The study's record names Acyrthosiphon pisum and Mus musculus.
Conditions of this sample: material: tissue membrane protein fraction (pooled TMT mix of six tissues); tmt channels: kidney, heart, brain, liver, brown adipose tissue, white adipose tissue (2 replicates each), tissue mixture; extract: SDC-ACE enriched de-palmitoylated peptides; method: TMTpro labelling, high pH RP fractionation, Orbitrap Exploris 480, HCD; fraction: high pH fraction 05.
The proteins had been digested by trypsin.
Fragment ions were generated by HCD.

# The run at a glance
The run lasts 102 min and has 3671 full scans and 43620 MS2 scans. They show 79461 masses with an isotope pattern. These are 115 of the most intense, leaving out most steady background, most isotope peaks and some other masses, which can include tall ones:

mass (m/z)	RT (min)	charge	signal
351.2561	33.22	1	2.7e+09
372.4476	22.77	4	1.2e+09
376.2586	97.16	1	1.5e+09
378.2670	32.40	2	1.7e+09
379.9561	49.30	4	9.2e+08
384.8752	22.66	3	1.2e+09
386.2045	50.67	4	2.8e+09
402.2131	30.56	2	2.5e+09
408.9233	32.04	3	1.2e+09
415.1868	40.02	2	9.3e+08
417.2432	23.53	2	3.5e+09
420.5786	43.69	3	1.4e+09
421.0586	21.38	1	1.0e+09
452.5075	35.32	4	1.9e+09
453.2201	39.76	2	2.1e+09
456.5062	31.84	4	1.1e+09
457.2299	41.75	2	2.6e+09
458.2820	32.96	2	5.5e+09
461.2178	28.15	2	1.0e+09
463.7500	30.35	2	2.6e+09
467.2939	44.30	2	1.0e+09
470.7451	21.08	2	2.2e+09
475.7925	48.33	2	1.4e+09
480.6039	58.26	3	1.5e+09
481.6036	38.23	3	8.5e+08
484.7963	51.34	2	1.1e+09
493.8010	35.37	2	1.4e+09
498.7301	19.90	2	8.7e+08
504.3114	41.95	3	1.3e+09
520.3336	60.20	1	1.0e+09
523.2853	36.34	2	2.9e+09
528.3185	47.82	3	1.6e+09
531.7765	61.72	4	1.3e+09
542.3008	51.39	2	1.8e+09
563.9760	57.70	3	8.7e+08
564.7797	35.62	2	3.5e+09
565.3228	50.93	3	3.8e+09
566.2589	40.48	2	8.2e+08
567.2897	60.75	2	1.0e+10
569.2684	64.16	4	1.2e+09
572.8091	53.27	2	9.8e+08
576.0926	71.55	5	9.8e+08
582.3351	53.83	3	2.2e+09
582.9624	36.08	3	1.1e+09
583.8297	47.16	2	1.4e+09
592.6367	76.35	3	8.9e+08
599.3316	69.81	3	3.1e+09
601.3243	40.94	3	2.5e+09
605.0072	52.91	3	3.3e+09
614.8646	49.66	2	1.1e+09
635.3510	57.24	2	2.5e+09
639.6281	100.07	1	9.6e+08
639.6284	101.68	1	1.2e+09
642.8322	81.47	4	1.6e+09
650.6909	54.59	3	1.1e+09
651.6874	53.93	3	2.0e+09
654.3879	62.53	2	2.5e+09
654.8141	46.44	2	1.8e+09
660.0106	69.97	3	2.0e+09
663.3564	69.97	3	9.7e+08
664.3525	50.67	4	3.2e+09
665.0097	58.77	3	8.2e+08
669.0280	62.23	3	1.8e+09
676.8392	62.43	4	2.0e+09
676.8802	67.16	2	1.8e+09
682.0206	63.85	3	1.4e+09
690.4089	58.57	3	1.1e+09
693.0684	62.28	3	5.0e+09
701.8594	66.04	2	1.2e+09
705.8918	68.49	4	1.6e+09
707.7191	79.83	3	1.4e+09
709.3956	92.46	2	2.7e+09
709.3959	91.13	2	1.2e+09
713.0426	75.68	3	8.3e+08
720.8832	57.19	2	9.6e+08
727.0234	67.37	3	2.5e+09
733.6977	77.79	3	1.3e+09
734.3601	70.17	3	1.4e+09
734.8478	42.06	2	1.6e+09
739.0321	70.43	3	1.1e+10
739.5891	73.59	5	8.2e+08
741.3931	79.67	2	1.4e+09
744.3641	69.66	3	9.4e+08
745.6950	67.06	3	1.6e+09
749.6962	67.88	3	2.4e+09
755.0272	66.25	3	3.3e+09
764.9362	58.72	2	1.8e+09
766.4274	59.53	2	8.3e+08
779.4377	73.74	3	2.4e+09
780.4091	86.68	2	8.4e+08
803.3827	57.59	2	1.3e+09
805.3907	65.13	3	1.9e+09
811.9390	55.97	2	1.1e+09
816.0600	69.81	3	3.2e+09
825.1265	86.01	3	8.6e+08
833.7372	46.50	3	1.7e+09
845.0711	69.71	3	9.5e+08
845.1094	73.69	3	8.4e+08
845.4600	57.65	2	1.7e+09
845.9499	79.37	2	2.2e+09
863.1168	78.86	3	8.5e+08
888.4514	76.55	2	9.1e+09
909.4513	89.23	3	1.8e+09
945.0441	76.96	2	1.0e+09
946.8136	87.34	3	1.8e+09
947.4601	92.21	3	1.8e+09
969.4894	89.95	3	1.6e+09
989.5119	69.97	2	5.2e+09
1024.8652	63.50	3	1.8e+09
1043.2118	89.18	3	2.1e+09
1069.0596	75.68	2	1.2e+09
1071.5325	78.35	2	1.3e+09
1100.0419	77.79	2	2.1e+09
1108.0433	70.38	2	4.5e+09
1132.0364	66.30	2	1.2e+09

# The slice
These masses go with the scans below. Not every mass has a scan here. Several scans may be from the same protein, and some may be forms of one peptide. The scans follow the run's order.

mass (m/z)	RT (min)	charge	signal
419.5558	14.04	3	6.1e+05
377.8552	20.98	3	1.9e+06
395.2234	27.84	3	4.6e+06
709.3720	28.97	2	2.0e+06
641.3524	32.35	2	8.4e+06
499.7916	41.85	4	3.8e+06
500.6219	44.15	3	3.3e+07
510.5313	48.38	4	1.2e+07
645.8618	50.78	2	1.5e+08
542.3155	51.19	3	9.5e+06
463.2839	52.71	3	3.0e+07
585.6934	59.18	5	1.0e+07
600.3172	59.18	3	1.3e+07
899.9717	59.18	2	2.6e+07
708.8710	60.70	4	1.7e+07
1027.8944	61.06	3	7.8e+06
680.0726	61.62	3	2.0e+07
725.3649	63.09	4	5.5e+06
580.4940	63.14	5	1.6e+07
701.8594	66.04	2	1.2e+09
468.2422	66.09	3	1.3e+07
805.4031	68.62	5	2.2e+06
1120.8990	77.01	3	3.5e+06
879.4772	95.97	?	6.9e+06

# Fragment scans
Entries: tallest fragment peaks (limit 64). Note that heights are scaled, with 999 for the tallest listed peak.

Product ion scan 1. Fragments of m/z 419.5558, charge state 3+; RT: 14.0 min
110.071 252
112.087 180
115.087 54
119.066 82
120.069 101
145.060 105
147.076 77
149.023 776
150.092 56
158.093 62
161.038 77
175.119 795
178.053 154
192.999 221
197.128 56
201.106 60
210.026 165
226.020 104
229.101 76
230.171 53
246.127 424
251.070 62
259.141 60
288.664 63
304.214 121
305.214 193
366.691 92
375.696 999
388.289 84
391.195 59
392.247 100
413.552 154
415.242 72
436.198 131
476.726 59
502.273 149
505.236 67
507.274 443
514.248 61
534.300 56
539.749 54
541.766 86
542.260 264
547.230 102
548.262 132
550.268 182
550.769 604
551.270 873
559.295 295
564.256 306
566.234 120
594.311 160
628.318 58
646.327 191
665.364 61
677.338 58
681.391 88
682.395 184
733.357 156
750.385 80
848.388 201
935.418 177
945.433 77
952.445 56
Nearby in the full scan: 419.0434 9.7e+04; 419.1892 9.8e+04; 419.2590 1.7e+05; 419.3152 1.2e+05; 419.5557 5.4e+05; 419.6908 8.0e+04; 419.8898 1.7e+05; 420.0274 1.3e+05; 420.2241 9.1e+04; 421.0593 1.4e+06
Ranked matches:
* (+304.21)-SDSSGSTRR 99%
Assignments:
- 175.119: y1
- 288.664: y5++
- 750.385: y7
- 375.696: y7++
- 392.247: b1
- 507.274: b2
- 594.311: b3
- 158.093: y1-NH3
- 415.242: y3-NH3
- 502.273: y4-NH3
- 559.295: y5-NH3
- 646.327: y6-NH3
- 733.357: y7-NH3
- 366.691: y7-H2O++
- 848.388: y8-NH3
- 413.552: p-H2O+++
- 112.087: imm. R-NH3
- 305.214: intact tag

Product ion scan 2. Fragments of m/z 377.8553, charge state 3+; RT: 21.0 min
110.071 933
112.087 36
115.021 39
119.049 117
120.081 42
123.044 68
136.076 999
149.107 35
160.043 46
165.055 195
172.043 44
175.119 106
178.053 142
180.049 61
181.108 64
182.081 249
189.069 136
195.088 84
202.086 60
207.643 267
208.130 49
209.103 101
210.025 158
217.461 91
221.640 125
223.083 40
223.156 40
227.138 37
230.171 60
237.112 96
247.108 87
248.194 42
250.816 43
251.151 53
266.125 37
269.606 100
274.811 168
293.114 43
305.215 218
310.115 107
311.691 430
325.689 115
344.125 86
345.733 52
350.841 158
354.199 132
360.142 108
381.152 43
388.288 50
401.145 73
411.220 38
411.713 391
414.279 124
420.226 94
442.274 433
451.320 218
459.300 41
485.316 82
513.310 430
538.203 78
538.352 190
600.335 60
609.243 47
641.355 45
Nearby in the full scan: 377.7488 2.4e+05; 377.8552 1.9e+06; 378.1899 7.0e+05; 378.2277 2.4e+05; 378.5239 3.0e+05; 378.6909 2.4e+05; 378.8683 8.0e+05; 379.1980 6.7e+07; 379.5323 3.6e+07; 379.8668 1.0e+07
Ranked matches:
* (+304.21)-HAHGDQY 98%
Assignments:
- 182.081: y1
- 442.274: b1
- 221.640: b1++
- 513.310: b2
- 325.689: b3++
- 354.199: b4++
- 411.713: b5++
- 293.114: y2-NH3
- 414.279: a1
- 485.316: a2
- 181.108: int(AH-CO)
- 195.088: int(HG)
- 209.103: int(AH)
- 266.125: int(AHG)
- 310.115: int(HGD)
- 381.152: int(AHGD)
- 110.071: imm. H
- 136.076: imm. Y
- 305.215: intact tag

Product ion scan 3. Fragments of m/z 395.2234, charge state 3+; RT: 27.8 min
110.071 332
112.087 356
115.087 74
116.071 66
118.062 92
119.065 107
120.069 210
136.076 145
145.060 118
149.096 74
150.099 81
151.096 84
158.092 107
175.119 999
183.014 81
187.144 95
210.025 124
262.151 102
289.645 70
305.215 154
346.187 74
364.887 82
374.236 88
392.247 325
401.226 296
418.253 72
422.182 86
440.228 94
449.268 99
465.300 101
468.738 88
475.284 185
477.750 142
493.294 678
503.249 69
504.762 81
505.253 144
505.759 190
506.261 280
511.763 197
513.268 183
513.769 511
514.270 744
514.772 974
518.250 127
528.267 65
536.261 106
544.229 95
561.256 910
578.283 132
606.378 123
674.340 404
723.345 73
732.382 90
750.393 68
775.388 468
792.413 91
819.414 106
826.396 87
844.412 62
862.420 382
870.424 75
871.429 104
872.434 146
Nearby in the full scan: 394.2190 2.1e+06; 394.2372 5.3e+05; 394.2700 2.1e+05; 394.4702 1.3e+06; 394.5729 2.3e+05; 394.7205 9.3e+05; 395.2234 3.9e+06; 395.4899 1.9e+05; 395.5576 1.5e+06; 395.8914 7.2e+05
Ranked matches:
* (+304.21)-STLC(+57.02)SRR 99%
Assignments:
- 175.119: y1
- 418.253: y3
- 578.283: y4
- 289.645: y4++
- 346.187: y5++
- 792.413: y6
- 392.247: b1
- 493.294: b2
- 606.378: b3
- 158.092: y1-NH3
- 401.226: y3-NH3
- 561.256: y4-NH3
- 674.340: y5-NH3
- 775.388: y6-NH3
- 475.284: b2-H2O
- 465.300: a2
- 112.087: imm. R-NH3
- 305.215: intact tag

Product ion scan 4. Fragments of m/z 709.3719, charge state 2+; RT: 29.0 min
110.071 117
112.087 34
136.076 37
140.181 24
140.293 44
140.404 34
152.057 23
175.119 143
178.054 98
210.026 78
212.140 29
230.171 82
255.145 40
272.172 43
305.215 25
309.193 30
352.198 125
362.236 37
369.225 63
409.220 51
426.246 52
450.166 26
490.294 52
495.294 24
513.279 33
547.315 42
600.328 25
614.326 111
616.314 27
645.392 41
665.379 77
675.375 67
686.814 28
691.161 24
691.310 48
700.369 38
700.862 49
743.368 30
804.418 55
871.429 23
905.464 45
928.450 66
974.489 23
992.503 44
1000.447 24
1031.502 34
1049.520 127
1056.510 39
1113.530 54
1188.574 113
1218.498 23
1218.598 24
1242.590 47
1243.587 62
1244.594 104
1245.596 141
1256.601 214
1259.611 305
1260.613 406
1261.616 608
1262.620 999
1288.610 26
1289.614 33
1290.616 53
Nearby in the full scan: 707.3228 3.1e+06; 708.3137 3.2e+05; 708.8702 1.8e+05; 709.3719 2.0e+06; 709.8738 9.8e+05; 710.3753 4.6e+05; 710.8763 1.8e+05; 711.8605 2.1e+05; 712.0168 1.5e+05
Ranked matches:
* (+304.21)-GQGQETSGPPR 99%
Assignments:
- 175.119: y1
- 272.172: y2
- 369.225: y3
- 426.246: y4
- 513.279: y5
- 614.326: y6
- 743.368: y7
- 871.429: y8
- 928.450: y9
- 1056.510: y10
- 362.236: b1
- 490.294: b2
- 547.315: b3
- 675.375: b4
- 804.418: b5
- 905.464: b6
- 992.503: b7
- 1049.520: b8
- 255.145: y2-NH3
- 352.198: y3-NH3
- 409.220: y4-NH3
- 974.489: b7-H2O
- 1031.502: b8-H2O
- 700.369: p-H2O++
- 700.862: p-NH3++
- 112.087: imm. R-NH3
- 305.215: intact tag

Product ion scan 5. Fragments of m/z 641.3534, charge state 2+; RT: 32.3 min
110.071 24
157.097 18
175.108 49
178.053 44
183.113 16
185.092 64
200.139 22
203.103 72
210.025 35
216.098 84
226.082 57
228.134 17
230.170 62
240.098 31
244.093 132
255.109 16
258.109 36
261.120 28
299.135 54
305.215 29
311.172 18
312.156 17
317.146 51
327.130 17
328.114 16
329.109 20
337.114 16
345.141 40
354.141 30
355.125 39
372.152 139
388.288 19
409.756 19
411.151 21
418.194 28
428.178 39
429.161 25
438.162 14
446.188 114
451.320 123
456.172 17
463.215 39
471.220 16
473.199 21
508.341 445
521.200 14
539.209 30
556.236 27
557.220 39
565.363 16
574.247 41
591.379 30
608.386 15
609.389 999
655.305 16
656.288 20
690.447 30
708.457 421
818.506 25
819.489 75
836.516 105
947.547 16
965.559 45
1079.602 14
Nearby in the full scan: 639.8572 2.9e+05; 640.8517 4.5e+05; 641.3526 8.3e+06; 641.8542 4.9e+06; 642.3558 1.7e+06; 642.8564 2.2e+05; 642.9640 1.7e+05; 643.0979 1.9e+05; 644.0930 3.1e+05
Ranked matches:
* TTNEQVTGK(+304.21) 99%
Assignments:
- 451.320: y1
- 508.341: y2
- 609.389: y3
- 708.457: y4
- 836.516: y5
- 965.559: y6
- 1079.602: y7
- 203.103: b2
- 317.146: b3
- 446.188: b4
- 574.247: b5
- 591.379: y3-H2O
- 690.447: y4-H2O
- 818.506: y5-H2O
- 819.489: y5-NH3
- 409.756: y5-H2O++
- 947.547: y6-H2O
- 185.092: b2-H2O
- 299.135: b3-H2O
- 428.178: b4-H2O
- 429.161: b4-NH3
- 556.236: b5-H2O
- 557.220: b5-NH3
- 655.305: b6-H2O
- 656.288: b6-NH3
- 175.108: a2
- 418.194: a4
- 200.139: int(QV-CO)
- 216.098: int(TN)
- 226.082: int(NE-H2O)
- 228.134: int(QV)
- 240.098: int(EQ-H2O)
- 244.093: int(NE)
- 258.109: int(EQ)
- 327.130: int(TNE-H2O)
- 345.141: int(TNE)
- 354.141: int(NEQ-H2O)
- 372.152: int(NEQ)
- 471.220: int(NEQV)
- 473.199: int(TNEQ)
- 305.215: intact tag

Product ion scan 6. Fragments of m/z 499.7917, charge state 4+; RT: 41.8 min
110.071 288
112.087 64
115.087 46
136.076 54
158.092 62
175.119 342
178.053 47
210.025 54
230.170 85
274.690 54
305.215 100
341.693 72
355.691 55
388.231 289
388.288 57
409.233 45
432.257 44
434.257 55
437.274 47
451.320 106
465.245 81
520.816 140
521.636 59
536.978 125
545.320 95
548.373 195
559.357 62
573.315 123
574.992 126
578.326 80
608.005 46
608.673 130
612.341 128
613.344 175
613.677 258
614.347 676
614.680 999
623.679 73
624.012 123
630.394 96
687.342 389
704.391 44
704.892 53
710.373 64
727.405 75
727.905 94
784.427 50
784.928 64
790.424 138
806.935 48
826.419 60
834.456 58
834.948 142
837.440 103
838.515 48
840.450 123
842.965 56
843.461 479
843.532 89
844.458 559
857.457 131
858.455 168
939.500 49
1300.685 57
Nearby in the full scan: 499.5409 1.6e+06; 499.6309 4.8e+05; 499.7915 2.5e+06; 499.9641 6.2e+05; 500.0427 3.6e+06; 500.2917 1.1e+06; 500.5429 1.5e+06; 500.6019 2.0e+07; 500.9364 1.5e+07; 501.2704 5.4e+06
Ranked matches:
* (+304.21)-ESSK(+304.21)LRPSDNVR 99%
Assignments:
- 175.119: y1
- 388.231: y3
- 687.342: y6
- 521.636: y11+++
- 434.257: b1
- 520.816: b4++
- 437.274: b6+++
- 536.978: b9+++
- 574.992: b10+++
- 158.092: y1-NH3
- 826.419: y7-NH3
- 939.500: y8-NH3
- 112.087: imm. R-NH3
- 305.215: intact tag

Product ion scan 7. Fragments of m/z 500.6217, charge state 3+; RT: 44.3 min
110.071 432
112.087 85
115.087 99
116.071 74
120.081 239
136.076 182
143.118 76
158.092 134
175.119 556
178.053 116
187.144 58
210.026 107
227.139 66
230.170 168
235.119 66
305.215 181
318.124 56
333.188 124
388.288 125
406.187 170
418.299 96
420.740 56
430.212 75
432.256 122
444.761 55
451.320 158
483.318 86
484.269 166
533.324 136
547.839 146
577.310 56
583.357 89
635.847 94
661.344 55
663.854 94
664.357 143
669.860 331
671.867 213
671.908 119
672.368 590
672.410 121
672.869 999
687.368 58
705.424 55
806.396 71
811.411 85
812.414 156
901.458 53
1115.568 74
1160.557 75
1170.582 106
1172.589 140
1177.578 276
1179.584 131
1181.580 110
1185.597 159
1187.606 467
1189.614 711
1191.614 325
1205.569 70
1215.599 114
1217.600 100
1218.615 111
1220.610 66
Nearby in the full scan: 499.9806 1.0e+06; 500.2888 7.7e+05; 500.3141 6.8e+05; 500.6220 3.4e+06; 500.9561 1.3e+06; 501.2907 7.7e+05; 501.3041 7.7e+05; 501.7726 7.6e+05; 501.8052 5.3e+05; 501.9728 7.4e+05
Ranked matches:
* (+304.21)-IDK(+304.21)EAC(+57.02)R 99%
Assignments:
- 175.119: y1
- 406.187: y3
- 484.269: y5++
- 418.299: b1
- 533.324: b2
- 483.318: b3++
- 547.839: b4++
- 583.357: b5++
- 158.092: y1-NH3
- 318.124: y2-NH3
- 112.087: imm. R-NH3
- 305.215: intact tag

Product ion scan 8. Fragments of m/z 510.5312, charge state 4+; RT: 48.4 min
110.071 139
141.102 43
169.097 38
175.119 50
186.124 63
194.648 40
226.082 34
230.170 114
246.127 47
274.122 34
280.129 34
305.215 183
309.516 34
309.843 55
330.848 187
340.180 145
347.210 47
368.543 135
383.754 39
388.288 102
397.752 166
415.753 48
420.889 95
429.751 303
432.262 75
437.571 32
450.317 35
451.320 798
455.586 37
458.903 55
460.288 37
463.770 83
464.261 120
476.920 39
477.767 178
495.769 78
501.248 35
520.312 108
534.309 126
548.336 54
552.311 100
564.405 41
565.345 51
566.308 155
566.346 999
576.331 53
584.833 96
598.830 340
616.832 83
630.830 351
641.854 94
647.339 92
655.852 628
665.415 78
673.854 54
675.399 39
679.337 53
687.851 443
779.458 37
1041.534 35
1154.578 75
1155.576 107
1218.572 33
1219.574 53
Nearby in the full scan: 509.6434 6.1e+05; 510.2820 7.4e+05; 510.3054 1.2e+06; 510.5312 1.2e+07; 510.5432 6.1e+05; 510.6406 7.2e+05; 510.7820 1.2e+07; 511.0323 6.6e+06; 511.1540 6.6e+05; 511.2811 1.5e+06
Ranked matches:
* (+304.21)-M(+15.99)RIHC(+57.02)LENVDK(+304.21) 99%
Assignments:
- 451.320: y1
- 566.346: y2
- 665.415: y3
- 779.458: y4
- 429.751: b4++
- 340.180: b5+++
- 566.308: b6++
- 630.830: b7++
- 420.889: b7+++
- 687.851: b8++
- 458.903: b8+++
- 548.336: y2-H2O
- 501.248: b5-NH3++
- 679.337: b8-NH3++
- 246.127: int(C(+57.02)L-CO)
- 274.122: int(C(+57.02)L)
- 110.071: imm. H
- 305.215: intact tag

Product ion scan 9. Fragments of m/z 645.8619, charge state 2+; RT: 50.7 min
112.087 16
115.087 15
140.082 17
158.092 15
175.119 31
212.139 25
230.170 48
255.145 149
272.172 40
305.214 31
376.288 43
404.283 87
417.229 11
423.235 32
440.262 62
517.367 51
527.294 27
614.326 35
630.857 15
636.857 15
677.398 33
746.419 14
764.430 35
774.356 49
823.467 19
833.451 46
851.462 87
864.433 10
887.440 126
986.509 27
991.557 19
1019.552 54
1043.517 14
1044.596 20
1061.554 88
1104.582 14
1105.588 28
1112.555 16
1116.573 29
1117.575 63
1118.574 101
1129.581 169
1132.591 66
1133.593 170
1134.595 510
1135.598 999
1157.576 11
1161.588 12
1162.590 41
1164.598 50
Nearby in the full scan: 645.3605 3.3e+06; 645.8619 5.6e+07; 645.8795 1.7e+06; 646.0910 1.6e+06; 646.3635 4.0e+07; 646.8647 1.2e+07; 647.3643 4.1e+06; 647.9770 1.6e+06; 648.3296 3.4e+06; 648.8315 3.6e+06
Ranked matches:
* (+304.21)-VLC(+57.02)SSPAPR 99%
Assignments:
- 175.119: y1
- 272.172: y2
- 440.262: y4
- 527.294: y5
- 614.326: y6
- 774.356: y7
- 887.440: y8
- 404.283: b1
- 517.367: b2
- 677.398: b3
- 764.430: b4
- 851.462: b5
- 1019.552: b7
- 158.092: y1-NH3
- 255.145: y2-NH3
- 423.235: y4-NH3
- 746.419: b4-H2O
- 833.451: b5-H2O
- 376.288: a1
- 823.467: a5
- 991.557: a7
- 636.857: p-H2O++
- 112.087: imm. R-NH3
- 305.214: intact tag

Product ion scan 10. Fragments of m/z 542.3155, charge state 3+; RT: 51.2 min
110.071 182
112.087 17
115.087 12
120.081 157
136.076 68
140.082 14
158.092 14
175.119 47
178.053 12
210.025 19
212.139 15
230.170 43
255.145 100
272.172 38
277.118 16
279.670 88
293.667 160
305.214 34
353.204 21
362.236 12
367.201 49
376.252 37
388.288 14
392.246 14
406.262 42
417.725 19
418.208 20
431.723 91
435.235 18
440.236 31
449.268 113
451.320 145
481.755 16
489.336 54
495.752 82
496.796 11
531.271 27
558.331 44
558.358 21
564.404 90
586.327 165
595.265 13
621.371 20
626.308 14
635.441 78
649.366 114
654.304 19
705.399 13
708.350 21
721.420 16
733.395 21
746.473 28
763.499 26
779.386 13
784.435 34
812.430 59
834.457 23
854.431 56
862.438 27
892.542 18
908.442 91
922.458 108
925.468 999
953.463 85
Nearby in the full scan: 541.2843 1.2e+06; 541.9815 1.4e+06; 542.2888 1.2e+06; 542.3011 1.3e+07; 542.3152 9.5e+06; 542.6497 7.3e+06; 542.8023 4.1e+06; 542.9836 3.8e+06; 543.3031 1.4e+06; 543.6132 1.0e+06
Ranked matches:
* (+304.21)-SGHFEQAIK(+304.21) 99%
Assignments:
- 451.320: y1
- 564.404: y2
- 635.441: y3
- 763.499: y4
- 892.542: y5
- 392.246: b1
- 449.268: b2
- 586.327: b3
- 293.667: b3++
- 733.395: b4
- 367.201: b4++
- 862.438: b5
- 431.723: b5++
- 495.752: b6++
- 531.271: b7++
- 746.473: y4-NH3
- 558.331: a3
- 705.399: a4
- 110.071: imm. H
- 120.081: imm. F
- 305.214: intact tag

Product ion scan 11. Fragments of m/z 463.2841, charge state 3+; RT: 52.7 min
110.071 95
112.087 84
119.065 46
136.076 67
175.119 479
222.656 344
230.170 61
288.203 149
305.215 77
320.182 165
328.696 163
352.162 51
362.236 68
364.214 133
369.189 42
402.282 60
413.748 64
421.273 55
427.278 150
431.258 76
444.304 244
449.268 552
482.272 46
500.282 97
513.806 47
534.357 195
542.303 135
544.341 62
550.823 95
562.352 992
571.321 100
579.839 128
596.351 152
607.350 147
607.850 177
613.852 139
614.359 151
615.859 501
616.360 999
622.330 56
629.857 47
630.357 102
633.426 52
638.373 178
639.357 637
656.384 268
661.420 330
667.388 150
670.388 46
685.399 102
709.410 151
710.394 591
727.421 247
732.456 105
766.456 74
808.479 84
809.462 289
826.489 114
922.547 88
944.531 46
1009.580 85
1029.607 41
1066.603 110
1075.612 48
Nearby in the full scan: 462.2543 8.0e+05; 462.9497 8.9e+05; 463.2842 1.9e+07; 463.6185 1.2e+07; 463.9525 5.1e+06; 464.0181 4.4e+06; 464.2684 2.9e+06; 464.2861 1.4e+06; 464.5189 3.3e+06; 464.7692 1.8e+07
Ranked matches:
* (+304.21)-GSLVAPDRLR 99%
Assignments:
- 175.119: y1
- 288.203: y2
- 444.304: y3
- 222.656: y3++
- 656.384: y5
- 328.696: y5++
- 727.421: y6
- 364.214: y6++
- 826.489: y7
- 413.748: y7++
- 513.806: y9++
- 362.236: b1
- 449.268: b2
- 562.352: b3
- 661.420: b4
- 732.456: b5
- 944.531: b7
- 550.823: b8++
- 427.278: y3-NH3
- 542.303: y4-NH3
- 638.373: y5-H2O
- 639.357: y5-NH3
- 320.182: y5-NH3++
- 709.410: y6-H2O
- 710.394: y6-NH3
- 808.479: y7-H2O
- 809.462: y7-NH3
- 922.547: y8-NH3
- 1009.580: y9-NH3
- 431.258: b2-H2O
- 544.341: b3-H2O
- 421.273: a2
- 534.357: a3
- 633.426: a4
- 369.189: int(PDR)
- 482.272: int(PDRL)
- 112.087: imm. R-NH3
- 305.215: intact tag

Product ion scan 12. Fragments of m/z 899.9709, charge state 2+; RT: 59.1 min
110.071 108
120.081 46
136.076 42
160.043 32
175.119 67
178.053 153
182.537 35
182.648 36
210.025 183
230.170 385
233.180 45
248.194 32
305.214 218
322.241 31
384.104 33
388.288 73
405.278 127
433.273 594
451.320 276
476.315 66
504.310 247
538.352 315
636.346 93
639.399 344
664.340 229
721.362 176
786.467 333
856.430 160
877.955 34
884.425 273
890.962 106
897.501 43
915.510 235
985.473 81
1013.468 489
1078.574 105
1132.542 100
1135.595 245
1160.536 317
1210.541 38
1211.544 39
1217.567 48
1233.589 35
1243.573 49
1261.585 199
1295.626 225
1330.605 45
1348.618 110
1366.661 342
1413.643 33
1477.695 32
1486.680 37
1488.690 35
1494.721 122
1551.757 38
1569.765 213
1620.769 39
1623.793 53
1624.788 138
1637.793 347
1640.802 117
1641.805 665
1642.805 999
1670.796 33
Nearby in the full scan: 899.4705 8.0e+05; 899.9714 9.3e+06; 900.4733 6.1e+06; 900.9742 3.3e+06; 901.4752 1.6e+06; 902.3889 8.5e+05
Ranked matches:
* (+304.21)-QAC(+57.02)GYEFTSK(+304.21) 99%
Assignments:
- 451.320: y1
- 538.352: y2
- 639.399: y3
- 786.467: y4
- 915.510: y5
- 1078.574: y6
- 1135.595: y7
- 1295.626: y8
- 1366.661: y9
- 433.273: b1
- 504.310: b2
- 664.340: b3
- 721.362: b4
- 884.425: b5
- 1013.468: b6
- 1160.536: b7
- 1261.585: b8
- 1348.618: b9
- 897.501: y5-H2O
- 1243.573: b8-H2O
- 1330.605: b9-H2O
- 405.278: a1
- 476.315: a2
- 636.346: a3
- 856.430: a5
- 985.473: a6
- 1132.542: a7
- 1233.589: a8
- 890.962: p-H2O++
- 120.081: imm. F
- 136.076: imm. Y
- 305.214: intact tag

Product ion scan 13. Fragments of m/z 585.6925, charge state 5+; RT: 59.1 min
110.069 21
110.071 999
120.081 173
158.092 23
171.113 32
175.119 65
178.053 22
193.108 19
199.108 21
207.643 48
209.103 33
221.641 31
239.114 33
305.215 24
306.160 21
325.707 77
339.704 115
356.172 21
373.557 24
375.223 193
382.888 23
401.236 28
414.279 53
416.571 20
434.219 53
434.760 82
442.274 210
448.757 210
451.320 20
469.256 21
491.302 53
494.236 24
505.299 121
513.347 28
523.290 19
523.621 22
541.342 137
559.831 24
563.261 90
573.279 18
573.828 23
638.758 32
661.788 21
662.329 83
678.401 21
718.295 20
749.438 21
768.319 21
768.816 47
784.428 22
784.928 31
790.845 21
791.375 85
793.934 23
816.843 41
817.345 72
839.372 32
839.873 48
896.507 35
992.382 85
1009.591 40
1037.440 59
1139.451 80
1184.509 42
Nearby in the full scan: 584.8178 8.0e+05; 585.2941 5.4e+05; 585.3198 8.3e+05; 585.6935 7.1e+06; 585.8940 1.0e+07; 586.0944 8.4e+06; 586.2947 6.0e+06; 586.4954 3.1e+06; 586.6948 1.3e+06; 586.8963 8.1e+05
Ranked matches: unassigned

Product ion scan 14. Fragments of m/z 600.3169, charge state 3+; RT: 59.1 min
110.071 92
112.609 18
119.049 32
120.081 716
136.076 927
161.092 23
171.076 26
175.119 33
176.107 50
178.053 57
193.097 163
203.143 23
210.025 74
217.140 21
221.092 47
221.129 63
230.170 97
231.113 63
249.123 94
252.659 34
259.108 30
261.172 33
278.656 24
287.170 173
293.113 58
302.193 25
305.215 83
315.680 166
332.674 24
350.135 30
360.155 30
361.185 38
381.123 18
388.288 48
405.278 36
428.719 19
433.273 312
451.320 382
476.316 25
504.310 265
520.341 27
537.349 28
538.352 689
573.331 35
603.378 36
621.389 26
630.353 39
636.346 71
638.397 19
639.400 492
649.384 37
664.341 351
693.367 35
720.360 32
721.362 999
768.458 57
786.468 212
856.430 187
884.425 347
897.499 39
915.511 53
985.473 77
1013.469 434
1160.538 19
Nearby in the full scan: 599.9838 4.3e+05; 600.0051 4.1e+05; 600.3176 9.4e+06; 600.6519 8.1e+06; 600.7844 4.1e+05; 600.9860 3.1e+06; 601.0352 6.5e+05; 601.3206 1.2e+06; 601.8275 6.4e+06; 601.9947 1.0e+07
The same neutral mass as scan 12, in a different charge state and at about the same time. Shared peaks include that scan's b5, b6, b7, y1, y2, y3, y4 and y5.
Ranked matches:
* (+304.21)-QAC(+57.02)GYEFTSK(+304.21) 99%
Assignments:
- 451.320: y1
- 538.352: y2
- 639.400: y3
- 786.468: y4
- 915.511: y5
- 433.273: b1
- 504.310: b2
- 664.341: b3
- 721.362: b4
- 884.425: b5
- 1013.469: b6
- 1160.538: b7
- 520.341: y2-H2O
- 621.389: y3-H2O
- 768.458: y4-H2O
- 897.499: y5-H2O
- 405.278: a1
- 476.316: a2
- 636.346: a3
- 693.367: a4
- 856.430: a5
- 985.473: a6
- 193.097: int(GY-CO)
- 221.092: int(GY)
- 221.129: int(FT-CO)
- 231.113: int(FT-H2O)
- 249.123: int(FT)
- 293.113: int(YE)
- 350.135: int(GYE)
- 381.123: int(C(+57.02)GY)
- 120.081: imm. F
- 136.076: imm. Y
- 305.215: intact tag

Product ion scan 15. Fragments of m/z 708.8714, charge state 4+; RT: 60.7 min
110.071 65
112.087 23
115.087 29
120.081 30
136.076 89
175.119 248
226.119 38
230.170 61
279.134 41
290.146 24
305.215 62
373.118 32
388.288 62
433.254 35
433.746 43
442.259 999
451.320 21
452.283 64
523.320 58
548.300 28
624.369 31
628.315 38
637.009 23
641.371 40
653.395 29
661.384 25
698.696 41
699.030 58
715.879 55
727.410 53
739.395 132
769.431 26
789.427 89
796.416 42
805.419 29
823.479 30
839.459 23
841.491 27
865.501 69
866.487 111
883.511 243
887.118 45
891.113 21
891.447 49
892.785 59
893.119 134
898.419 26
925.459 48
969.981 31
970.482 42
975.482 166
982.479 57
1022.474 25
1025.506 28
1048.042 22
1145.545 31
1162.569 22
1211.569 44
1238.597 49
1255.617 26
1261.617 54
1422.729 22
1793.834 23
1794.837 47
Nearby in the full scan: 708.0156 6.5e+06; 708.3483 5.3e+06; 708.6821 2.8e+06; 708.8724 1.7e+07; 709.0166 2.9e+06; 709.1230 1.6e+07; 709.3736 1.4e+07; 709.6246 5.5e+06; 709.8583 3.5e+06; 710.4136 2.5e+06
Ranked matches:
* (+304.21)-FATDGEGYK(+304.21)PC(+57.02)DPQVIRDR 99%
Assignments:
- 175.119: y1
- 290.146: y2
- 883.511: y7
- 442.259: y7++
- 1255.617: y10
- 628.315: y10++
- 698.696: y15+++
- 452.283: b1
- 523.320: b2
- 624.369: b3
- 739.395: b4
- 796.416: b5
- 925.459: b6
- 982.479: b7
- 1145.545: b8
- 789.427: b9++
- 975.482: b12++
- 641.371: y5-NH3
- 769.431: y6-NH3
- 865.501: y7-H2O
- 866.487: y7-NH3
- 433.254: y7-H2O++
- 433.746: y7-NH3++
- 1238.597: y10-NH3
- 226.119: int(PQ)
- 373.118: int(PC(+57.02)D)
- 653.395: int(GYK(+304.21))
- 805.419: int(K(+304.21)PC(+57.02)D)
- 112.087: imm. R-NH3
- 120.081: imm. F
- 136.076: imm. Y
- 305.215: intact tag
- 699.030: y15+++ isotope

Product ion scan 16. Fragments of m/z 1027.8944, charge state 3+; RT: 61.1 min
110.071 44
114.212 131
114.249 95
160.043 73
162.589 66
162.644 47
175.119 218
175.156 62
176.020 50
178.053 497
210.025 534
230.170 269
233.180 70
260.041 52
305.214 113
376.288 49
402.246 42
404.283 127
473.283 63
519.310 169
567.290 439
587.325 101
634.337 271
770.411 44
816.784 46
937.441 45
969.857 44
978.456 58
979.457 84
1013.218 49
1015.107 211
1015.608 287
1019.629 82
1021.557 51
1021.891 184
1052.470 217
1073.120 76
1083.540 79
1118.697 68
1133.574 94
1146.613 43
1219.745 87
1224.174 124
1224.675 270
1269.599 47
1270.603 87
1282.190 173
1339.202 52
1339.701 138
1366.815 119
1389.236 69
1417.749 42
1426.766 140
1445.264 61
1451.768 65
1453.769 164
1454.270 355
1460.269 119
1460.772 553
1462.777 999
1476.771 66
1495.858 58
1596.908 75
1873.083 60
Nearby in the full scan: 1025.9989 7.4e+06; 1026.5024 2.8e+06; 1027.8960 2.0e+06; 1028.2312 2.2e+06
Ranked matches:
* (+304.21)-VDDSSEDK(+304.21)TEFTVK(+304.21)NAQVR via the M+1 peak 99%
Assignments:
- 175.119: y1
- 402.246: y3
- 473.283: y4
- 587.325: y5
- 1019.629: y6
- 1118.697: y7
- 1219.745: y8
- 1366.815: y9
- 1495.858: y10
- 1596.908: y11
- 1015.107: y12++
- 1224.174: y16++
- 1339.202: y18++
- 404.283: b1
- 519.310: b2
- 634.337: b3
- 937.441: b6
- 1052.470: b7
- 1445.264: b18-NH3++
- 376.288: a1
- 1021.557: p-H2O+++
- 1021.891: p-NH3+++
- 305.214: intact tag
- 1015.608: y12++ isotope
- 1224.675: y16++ isotope
- 1339.701: y18++ isotope

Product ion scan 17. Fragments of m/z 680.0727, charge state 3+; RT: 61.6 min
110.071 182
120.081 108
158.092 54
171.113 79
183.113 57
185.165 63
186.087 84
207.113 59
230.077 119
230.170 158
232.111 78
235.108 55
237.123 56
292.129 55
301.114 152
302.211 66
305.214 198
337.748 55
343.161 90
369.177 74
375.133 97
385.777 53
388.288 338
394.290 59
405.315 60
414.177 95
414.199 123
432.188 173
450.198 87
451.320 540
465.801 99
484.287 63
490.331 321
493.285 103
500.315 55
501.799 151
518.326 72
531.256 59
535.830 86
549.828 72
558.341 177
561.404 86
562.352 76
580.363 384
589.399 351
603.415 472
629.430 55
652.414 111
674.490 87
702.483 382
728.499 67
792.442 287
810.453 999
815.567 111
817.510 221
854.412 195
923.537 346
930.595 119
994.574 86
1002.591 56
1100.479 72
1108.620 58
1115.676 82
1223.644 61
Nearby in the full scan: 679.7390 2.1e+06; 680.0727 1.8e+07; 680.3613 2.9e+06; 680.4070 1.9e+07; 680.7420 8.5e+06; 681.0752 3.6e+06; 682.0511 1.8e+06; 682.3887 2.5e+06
Ranked matches:
* IGK(+304.21)VLDNAIETEK(+304.21) 99%
Assignments:
- 451.320: y1
- 580.363: y2
- 810.453: y4
- 923.537: y5
- 994.574: y6
- 1108.620: y7
- 1223.644: y8
- 171.113: b2
- 603.415: b3
- 302.211: b3++
- 702.483: b4
- 815.567: b5
- 930.595: b6
- 465.801: b6++
- 1115.676: b8
- 558.341: b8++
- 562.352: y2-H2O
- 792.442: y4-H2O
- 549.828: b8-NH3++
- 674.490: a4
- 158.092: int(NA-CO)
- 186.087: int(NA)
- 230.077: int(DN)
- 301.114: int(DNA)
- 343.161: int(LDN)
- 414.199: int(LDNA)
- 490.331: int(GK(+304.21))
- 589.399: int(GK(+304.21)V)
- 305.214: intact tag

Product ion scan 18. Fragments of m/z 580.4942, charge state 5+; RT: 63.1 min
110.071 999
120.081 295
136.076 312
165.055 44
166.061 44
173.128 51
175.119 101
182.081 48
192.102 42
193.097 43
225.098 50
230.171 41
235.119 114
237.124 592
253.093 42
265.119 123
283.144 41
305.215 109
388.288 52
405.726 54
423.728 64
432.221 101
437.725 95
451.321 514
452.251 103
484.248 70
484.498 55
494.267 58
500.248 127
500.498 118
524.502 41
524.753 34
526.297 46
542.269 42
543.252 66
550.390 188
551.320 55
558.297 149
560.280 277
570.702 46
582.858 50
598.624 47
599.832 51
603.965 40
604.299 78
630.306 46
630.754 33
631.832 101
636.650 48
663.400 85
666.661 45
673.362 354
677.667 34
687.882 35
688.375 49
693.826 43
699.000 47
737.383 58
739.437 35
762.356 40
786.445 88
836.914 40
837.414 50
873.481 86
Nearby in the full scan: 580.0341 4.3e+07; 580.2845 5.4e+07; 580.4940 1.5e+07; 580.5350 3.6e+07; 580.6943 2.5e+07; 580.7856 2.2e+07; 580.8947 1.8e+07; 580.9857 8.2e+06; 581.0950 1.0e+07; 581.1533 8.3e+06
Ranked matches:
* (+304.21)-M(+15.99)VADHLQFLHSEC(+57.02)HSIIQQER 99%
Assignments:
- 175.119: y1
- 432.221: y3
- 560.280: y4
- 673.362: y5
- 786.445: y6
- 873.481: y7
- 693.826: y11++
- 762.356: y12++
- 452.251: b1
- 551.320: b2
- 737.383: b4
- 437.725: b5++
- 494.267: b6++
- 558.297: b7++
- 631.832: b8++
- 688.375: b9++
- 630.306: b13+++
- 542.269: y4-H2O
- 543.252: y4-NH3
- 225.098: int(HS)
- 253.093: int(DH)
- 110.071: imm. H
- 120.081: imm. F
- 305.215: intact tag

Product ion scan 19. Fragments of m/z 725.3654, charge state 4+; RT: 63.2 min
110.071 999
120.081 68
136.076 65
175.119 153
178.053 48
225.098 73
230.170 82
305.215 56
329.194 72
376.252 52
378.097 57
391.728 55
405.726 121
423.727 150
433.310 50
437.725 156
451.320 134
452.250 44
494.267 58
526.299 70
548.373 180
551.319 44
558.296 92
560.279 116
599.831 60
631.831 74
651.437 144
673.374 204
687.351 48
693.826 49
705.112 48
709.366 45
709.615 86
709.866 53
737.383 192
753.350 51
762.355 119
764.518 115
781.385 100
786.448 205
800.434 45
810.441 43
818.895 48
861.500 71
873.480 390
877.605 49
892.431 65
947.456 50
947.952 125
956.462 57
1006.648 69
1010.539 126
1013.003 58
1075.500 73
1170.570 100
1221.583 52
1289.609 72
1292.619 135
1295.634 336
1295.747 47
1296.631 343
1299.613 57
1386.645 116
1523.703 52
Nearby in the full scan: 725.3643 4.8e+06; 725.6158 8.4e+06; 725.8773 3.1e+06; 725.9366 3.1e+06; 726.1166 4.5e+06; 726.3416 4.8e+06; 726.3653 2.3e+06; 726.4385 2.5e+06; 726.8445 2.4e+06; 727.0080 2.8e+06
Same neutral mass as scan 18, at another charge and at about the same time. Recurring here: that scan's b7++, b8++, y1, y4, y6, y7, y11++ and y12++.
Ranked matches:
* (+304.21)-M(+15.99)VADHLQFLHSEC(+57.02)HSIIQQER 99%
Assignments:
- 175.119: y1
- 560.279: y4
- 786.448: y6
- 873.480: y7
- 1010.539: y8
- 1170.570: y9
- 1299.613: y10
- 1386.645: y11
- 693.826: y11++
- 1523.703: y12
- 762.355: y12++
- 818.895: y13++
- 892.431: y14++
- 956.462: y15++
- 1013.003: y16++
- 452.250: b1
- 551.319: b2
- 737.383: b4
- 437.725: b5++
- 494.267: b6++
- 558.296: b7++
- 631.831: b8++
- 753.350: y12-H2O++
- 947.456: y15-H2O++
- 947.952: y15-NH3++
- 810.441: b5-CH4SO
- 709.366: p-CH4SO++++
- 225.098: int(HS)
- 110.071: imm. H
- 120.081: imm. F
- 305.215: intact tag
- 709.615: p-CH4SO++++ isotope
- 709.866: p-CH4SO++++ 2nd isotope

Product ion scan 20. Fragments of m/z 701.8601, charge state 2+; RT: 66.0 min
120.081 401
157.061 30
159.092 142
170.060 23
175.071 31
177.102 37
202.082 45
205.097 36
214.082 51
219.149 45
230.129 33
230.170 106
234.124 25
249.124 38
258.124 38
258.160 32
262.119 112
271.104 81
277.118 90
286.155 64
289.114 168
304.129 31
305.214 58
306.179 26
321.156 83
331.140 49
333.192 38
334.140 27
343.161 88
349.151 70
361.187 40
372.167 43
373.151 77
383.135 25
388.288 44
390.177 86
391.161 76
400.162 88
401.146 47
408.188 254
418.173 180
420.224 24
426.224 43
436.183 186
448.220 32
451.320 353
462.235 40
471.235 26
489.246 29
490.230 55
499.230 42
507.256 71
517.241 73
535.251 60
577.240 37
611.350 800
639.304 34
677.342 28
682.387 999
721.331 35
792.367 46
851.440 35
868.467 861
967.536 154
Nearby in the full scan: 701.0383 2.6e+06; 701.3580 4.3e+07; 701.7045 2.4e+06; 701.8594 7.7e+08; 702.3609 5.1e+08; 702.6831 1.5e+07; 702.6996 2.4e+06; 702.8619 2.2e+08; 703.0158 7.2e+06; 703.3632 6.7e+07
Ranked matches:
* SSGGFVWAC(+57.02)K(+304.21) 99%
Assignments:
- 451.320: y1
- 611.350: y2
- 682.387: y3
- 868.467: y4
- 967.536: y5
- 175.071: b2
- 289.114: b4
- 436.183: b5
- 535.251: b6
- 721.331: b7
- 792.367: b8
- 851.440: y4-NH3
- 157.061: b2-H2O
- 214.082: b3-H2O
- 271.104: b4-H2O
- 418.173: b5-H2O
- 517.241: b6-H2O
- 408.188: a5
- 507.256: a6
- 177.102: int(GF-CO)
- 202.082: int(SGG)
- 205.097: int(GF)
- 230.129: int(WA-CO)
- 258.124: int(WA)
- 258.160: int(VW-CO)
- 262.119: int(GGF)
- 286.155: int(VW)
- 349.151: int(SGGF)
- 361.187: int(GGFV)
- 120.081: imm. F
- 159.092: imm. W
- 305.214: intact tag

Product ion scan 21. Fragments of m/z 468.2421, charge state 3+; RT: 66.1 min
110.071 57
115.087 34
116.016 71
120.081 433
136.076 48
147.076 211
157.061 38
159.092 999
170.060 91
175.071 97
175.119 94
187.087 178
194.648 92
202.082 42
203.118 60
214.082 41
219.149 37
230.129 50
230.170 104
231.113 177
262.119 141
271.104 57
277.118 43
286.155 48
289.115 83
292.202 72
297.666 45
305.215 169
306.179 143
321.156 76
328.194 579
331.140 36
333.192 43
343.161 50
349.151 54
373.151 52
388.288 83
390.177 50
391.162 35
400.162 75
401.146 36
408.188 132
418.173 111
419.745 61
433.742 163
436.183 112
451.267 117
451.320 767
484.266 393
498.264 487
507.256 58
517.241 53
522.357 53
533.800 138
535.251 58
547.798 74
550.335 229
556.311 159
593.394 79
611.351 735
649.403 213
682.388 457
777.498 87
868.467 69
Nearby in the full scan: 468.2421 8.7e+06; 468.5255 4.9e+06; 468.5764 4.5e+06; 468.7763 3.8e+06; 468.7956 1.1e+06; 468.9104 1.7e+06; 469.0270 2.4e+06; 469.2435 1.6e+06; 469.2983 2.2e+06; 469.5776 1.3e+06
Same neutral mass as scan 20, in a different charge state and at about the same time. Shared peaks include that scan's b2, b4, b5, b6, y1, y2, y3 and y4.
Ranked matches:
* SSGGFVWAC(+57.02)K(+304.21) 99%
Assignments:
- 451.320: y1
- 611.351: y2
- 306.179: y2++
- 682.388: y3
- 868.467: y4
- 484.266: y5++
- 175.071: b2
- 289.115: b4
- 436.183: b5
- 535.251: b6
- 297.666: y2-NH3++
- 157.061: b2-H2O
- 214.082: b3-H2O
- 271.104: b4-H2O
- 418.173: b5-H2O
- 517.241: b6-H2O
- 147.076: a2
- 408.188: a5
- 507.256: a6
- 202.082: int(SGG)
- 262.119: int(GGF)
- 286.155: int(VW)
- 349.151: int(SGGF)
- 120.081: imm. F
- 159.092: imm. W
- 305.215: intact tag

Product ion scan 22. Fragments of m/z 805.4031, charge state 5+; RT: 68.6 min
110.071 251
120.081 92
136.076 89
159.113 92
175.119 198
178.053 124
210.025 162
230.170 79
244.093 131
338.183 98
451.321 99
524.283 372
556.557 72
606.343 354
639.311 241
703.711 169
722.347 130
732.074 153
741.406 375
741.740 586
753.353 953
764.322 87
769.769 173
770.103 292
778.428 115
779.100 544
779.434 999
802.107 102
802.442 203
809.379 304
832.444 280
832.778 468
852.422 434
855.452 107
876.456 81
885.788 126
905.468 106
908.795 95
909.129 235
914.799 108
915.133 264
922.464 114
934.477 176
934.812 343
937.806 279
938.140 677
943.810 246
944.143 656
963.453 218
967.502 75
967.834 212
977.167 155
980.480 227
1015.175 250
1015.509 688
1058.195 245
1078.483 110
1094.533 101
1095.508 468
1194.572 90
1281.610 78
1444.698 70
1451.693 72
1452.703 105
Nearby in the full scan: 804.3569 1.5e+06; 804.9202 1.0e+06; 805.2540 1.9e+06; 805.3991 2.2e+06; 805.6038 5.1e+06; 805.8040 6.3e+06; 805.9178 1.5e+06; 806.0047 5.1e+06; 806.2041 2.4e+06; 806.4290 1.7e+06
Ranked matches:
* (+304.21)-SVDHLERPTSFPRPGQLIC(+57.02)C(+57.02)SSVDQVNDSVYR 99%
Assignments:
- 175.119: y1
- 338.183: y2
- 524.283: y4
- 639.311: y5
- 753.353: y6
- 852.422: y7
- 980.480: y8
- 1095.508: y9
- 1194.572: y10
- 1281.610: y11
- 606.343: b3
- 703.711: b16+++
- 741.406: b17+++
- 779.100: b18+++
- 832.444: b19+++
- 885.788: b20+++
- 914.799: b21+++
- 943.810: b22+++
- 1015.175: b24+++
- 963.453: y8-NH3
- 1078.483: y9-NH3
- 244.093: int(DQ)
- 110.071: imm. H
- 120.081: imm. F
- 136.076: imm. Y
- 741.740: b17+++ isotope
- 779.434: b18+++ isotope
- 832.778: b19+++ isotope
- 915.133: b21+++ isotope
- 944.143: b22+++ isotope
- 1015.509: b24+++ isotope

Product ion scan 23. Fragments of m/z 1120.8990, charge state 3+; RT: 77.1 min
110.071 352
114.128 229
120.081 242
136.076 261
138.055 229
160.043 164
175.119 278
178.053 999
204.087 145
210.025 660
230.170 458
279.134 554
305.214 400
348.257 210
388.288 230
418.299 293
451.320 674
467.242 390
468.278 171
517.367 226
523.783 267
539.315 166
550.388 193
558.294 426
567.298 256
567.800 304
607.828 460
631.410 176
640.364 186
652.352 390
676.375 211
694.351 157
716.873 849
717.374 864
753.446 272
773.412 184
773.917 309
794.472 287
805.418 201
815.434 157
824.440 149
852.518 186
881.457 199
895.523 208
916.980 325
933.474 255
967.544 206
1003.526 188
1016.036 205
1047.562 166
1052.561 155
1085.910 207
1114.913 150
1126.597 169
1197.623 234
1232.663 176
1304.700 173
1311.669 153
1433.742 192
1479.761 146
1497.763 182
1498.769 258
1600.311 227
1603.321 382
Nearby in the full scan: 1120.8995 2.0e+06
Ranked matches:
* (+304.21)-AYHEQLSVGEITNAC(+57.02)FEPANQM(+15.99)VK(+304.21) 90%
Assignments:
- 451.320: y1
- 550.388: y2
- 539.315: b2
- 676.375: b3
- 805.418: b4
- 933.474: b5
- 467.242: b5++
- 523.783: b6++
- 567.298: b7++
- 1232.663: b8
- 1479.761: y10-CH4SO
- 558.294: b7-H2O++
- 607.828: b8-H2O++
- 348.257: a1
- 110.071: imm. H
- 120.081: imm. F
- 136.076: imm. Y
- 305.214: intact tag
- 567.800: b7++ isotope

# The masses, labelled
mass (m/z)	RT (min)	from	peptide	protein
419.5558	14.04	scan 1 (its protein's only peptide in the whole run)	(+304.21)-SDSSGSTRR	Map3k4 (rests on one peptide)
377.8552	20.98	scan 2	(+304.21)-HAHGDQY	Idh2
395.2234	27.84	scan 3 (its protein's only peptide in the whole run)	(+304.21)-STLC(+57.02)SRR	Polr2a (rests on one peptide)
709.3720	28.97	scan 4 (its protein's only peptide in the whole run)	(+304.21)-GQGQETSGPPR	B4galt7 (rests on one peptide)
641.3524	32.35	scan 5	TTNEQVTGK(+304.21)	Zdhhc5 (or a close relative)
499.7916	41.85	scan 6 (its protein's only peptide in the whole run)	(+304.21)-ESSK(+304.21)LRPSDNVR	Obscn (rests on one peptide)
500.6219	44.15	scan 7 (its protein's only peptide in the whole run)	(+304.21)-IDK(+304.21)EAC(+57.02)R	Cotl1 (rests on one peptide)
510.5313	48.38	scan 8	(+304.21)-M(+15.99)RIHC(+57.02)LENVDK(+304.21)	Sptbn1 (or a close relative)
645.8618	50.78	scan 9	(+304.21)-VLC(+57.02)SSPAPR	Zdhhc5
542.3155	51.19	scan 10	(+304.21)-SGHFEQAIK(+304.21)	Sptbn1
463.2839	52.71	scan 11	(+304.21)-GSLVAPDRLR	Aars1
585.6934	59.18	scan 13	not assigned	-
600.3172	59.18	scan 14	(+304.21)-QAC(+57.02)GYEFTSK(+304.21)	Cul2
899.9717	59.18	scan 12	(+304.21)-QAC(+57.02)GYEFTSK(+304.21)	Cul2
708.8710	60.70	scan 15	(+304.21)-FATDGEGYK(+304.21)PC(+57.02)DPQVIRDR	Sptbn1
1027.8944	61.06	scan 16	(+304.21)-VDDSSEDK(+304.21)TEFTVK(+304.21)NAQVR via the M+1 peak	Aars1
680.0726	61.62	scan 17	IGK(+304.21)VLDNAIETEK(+304.21)	Sptbn1
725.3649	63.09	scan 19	(+304.21)-M(+15.99)VADHLQFLHSEC(+57.02)HSIIQQER	Cul2
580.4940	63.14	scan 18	(+304.21)-M(+15.99)VADHLQFLHSEC(+57.02)HSIIQQER	Cul2
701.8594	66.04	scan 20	SSGGFVWAC(+57.02)K(+304.21)	Idh2
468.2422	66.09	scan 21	SSGGFVWAC(+57.02)K(+304.21)	Idh2
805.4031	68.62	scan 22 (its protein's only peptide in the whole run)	(+304.21)-SVDHLERPTSFPRPGQLIC(+57.02)C(+57.02)SSVDQVNDSVYR	Fam171a1 (rests on one peptide)
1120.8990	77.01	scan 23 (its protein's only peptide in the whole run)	(+304.21)-AYHEQLSVGEITNAC(+57.02)FEPANQM(+15.99)VK(+304.21)	Tubulin alpha chain (A0A8R2AHC5) (rests on one peptide)
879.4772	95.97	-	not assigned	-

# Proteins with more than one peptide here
- Scans 2, 20 and 21: 2 peptides of Isocitrate dehydrogenase [NADP], mitochondrial (Idh2, P54071). These scans cover residues 173-179 and 300-309 of its 452 residues.
- Scans 5 and 9: 2 peptides of Palmitoyltransferase ZDHHC5 (Zdhhc5, Q8VDZ4). These scans cover residues 216-224 and 243-251 of its 715 residues. 1 of the peptides could also come from a close relative.
- Scans 8, 10, 15 and 17: 4 peptides of Spectrin beta chain, non-erythrocytic 1 (Sptbn1, Q62261). These scans cover residues 108-118, 290-302, 594-612 and 691-699 of its 2363 residues. 1 of the peptides could also come from a close relative.
- Scans 11 and 16: 2 peptides of Alanine--tRNA ligase, cytoplasmic (Aars1, Q8BGQ7). These scans cover residues 551-569 and 626-635 of its 968 residues.
- Scans 12, 14, 18 and 19: 2 peptides of Cullin-2 (Cul2, Q9D4H8). These scans cover residues 270-290 and 463-472 of its 745 residues.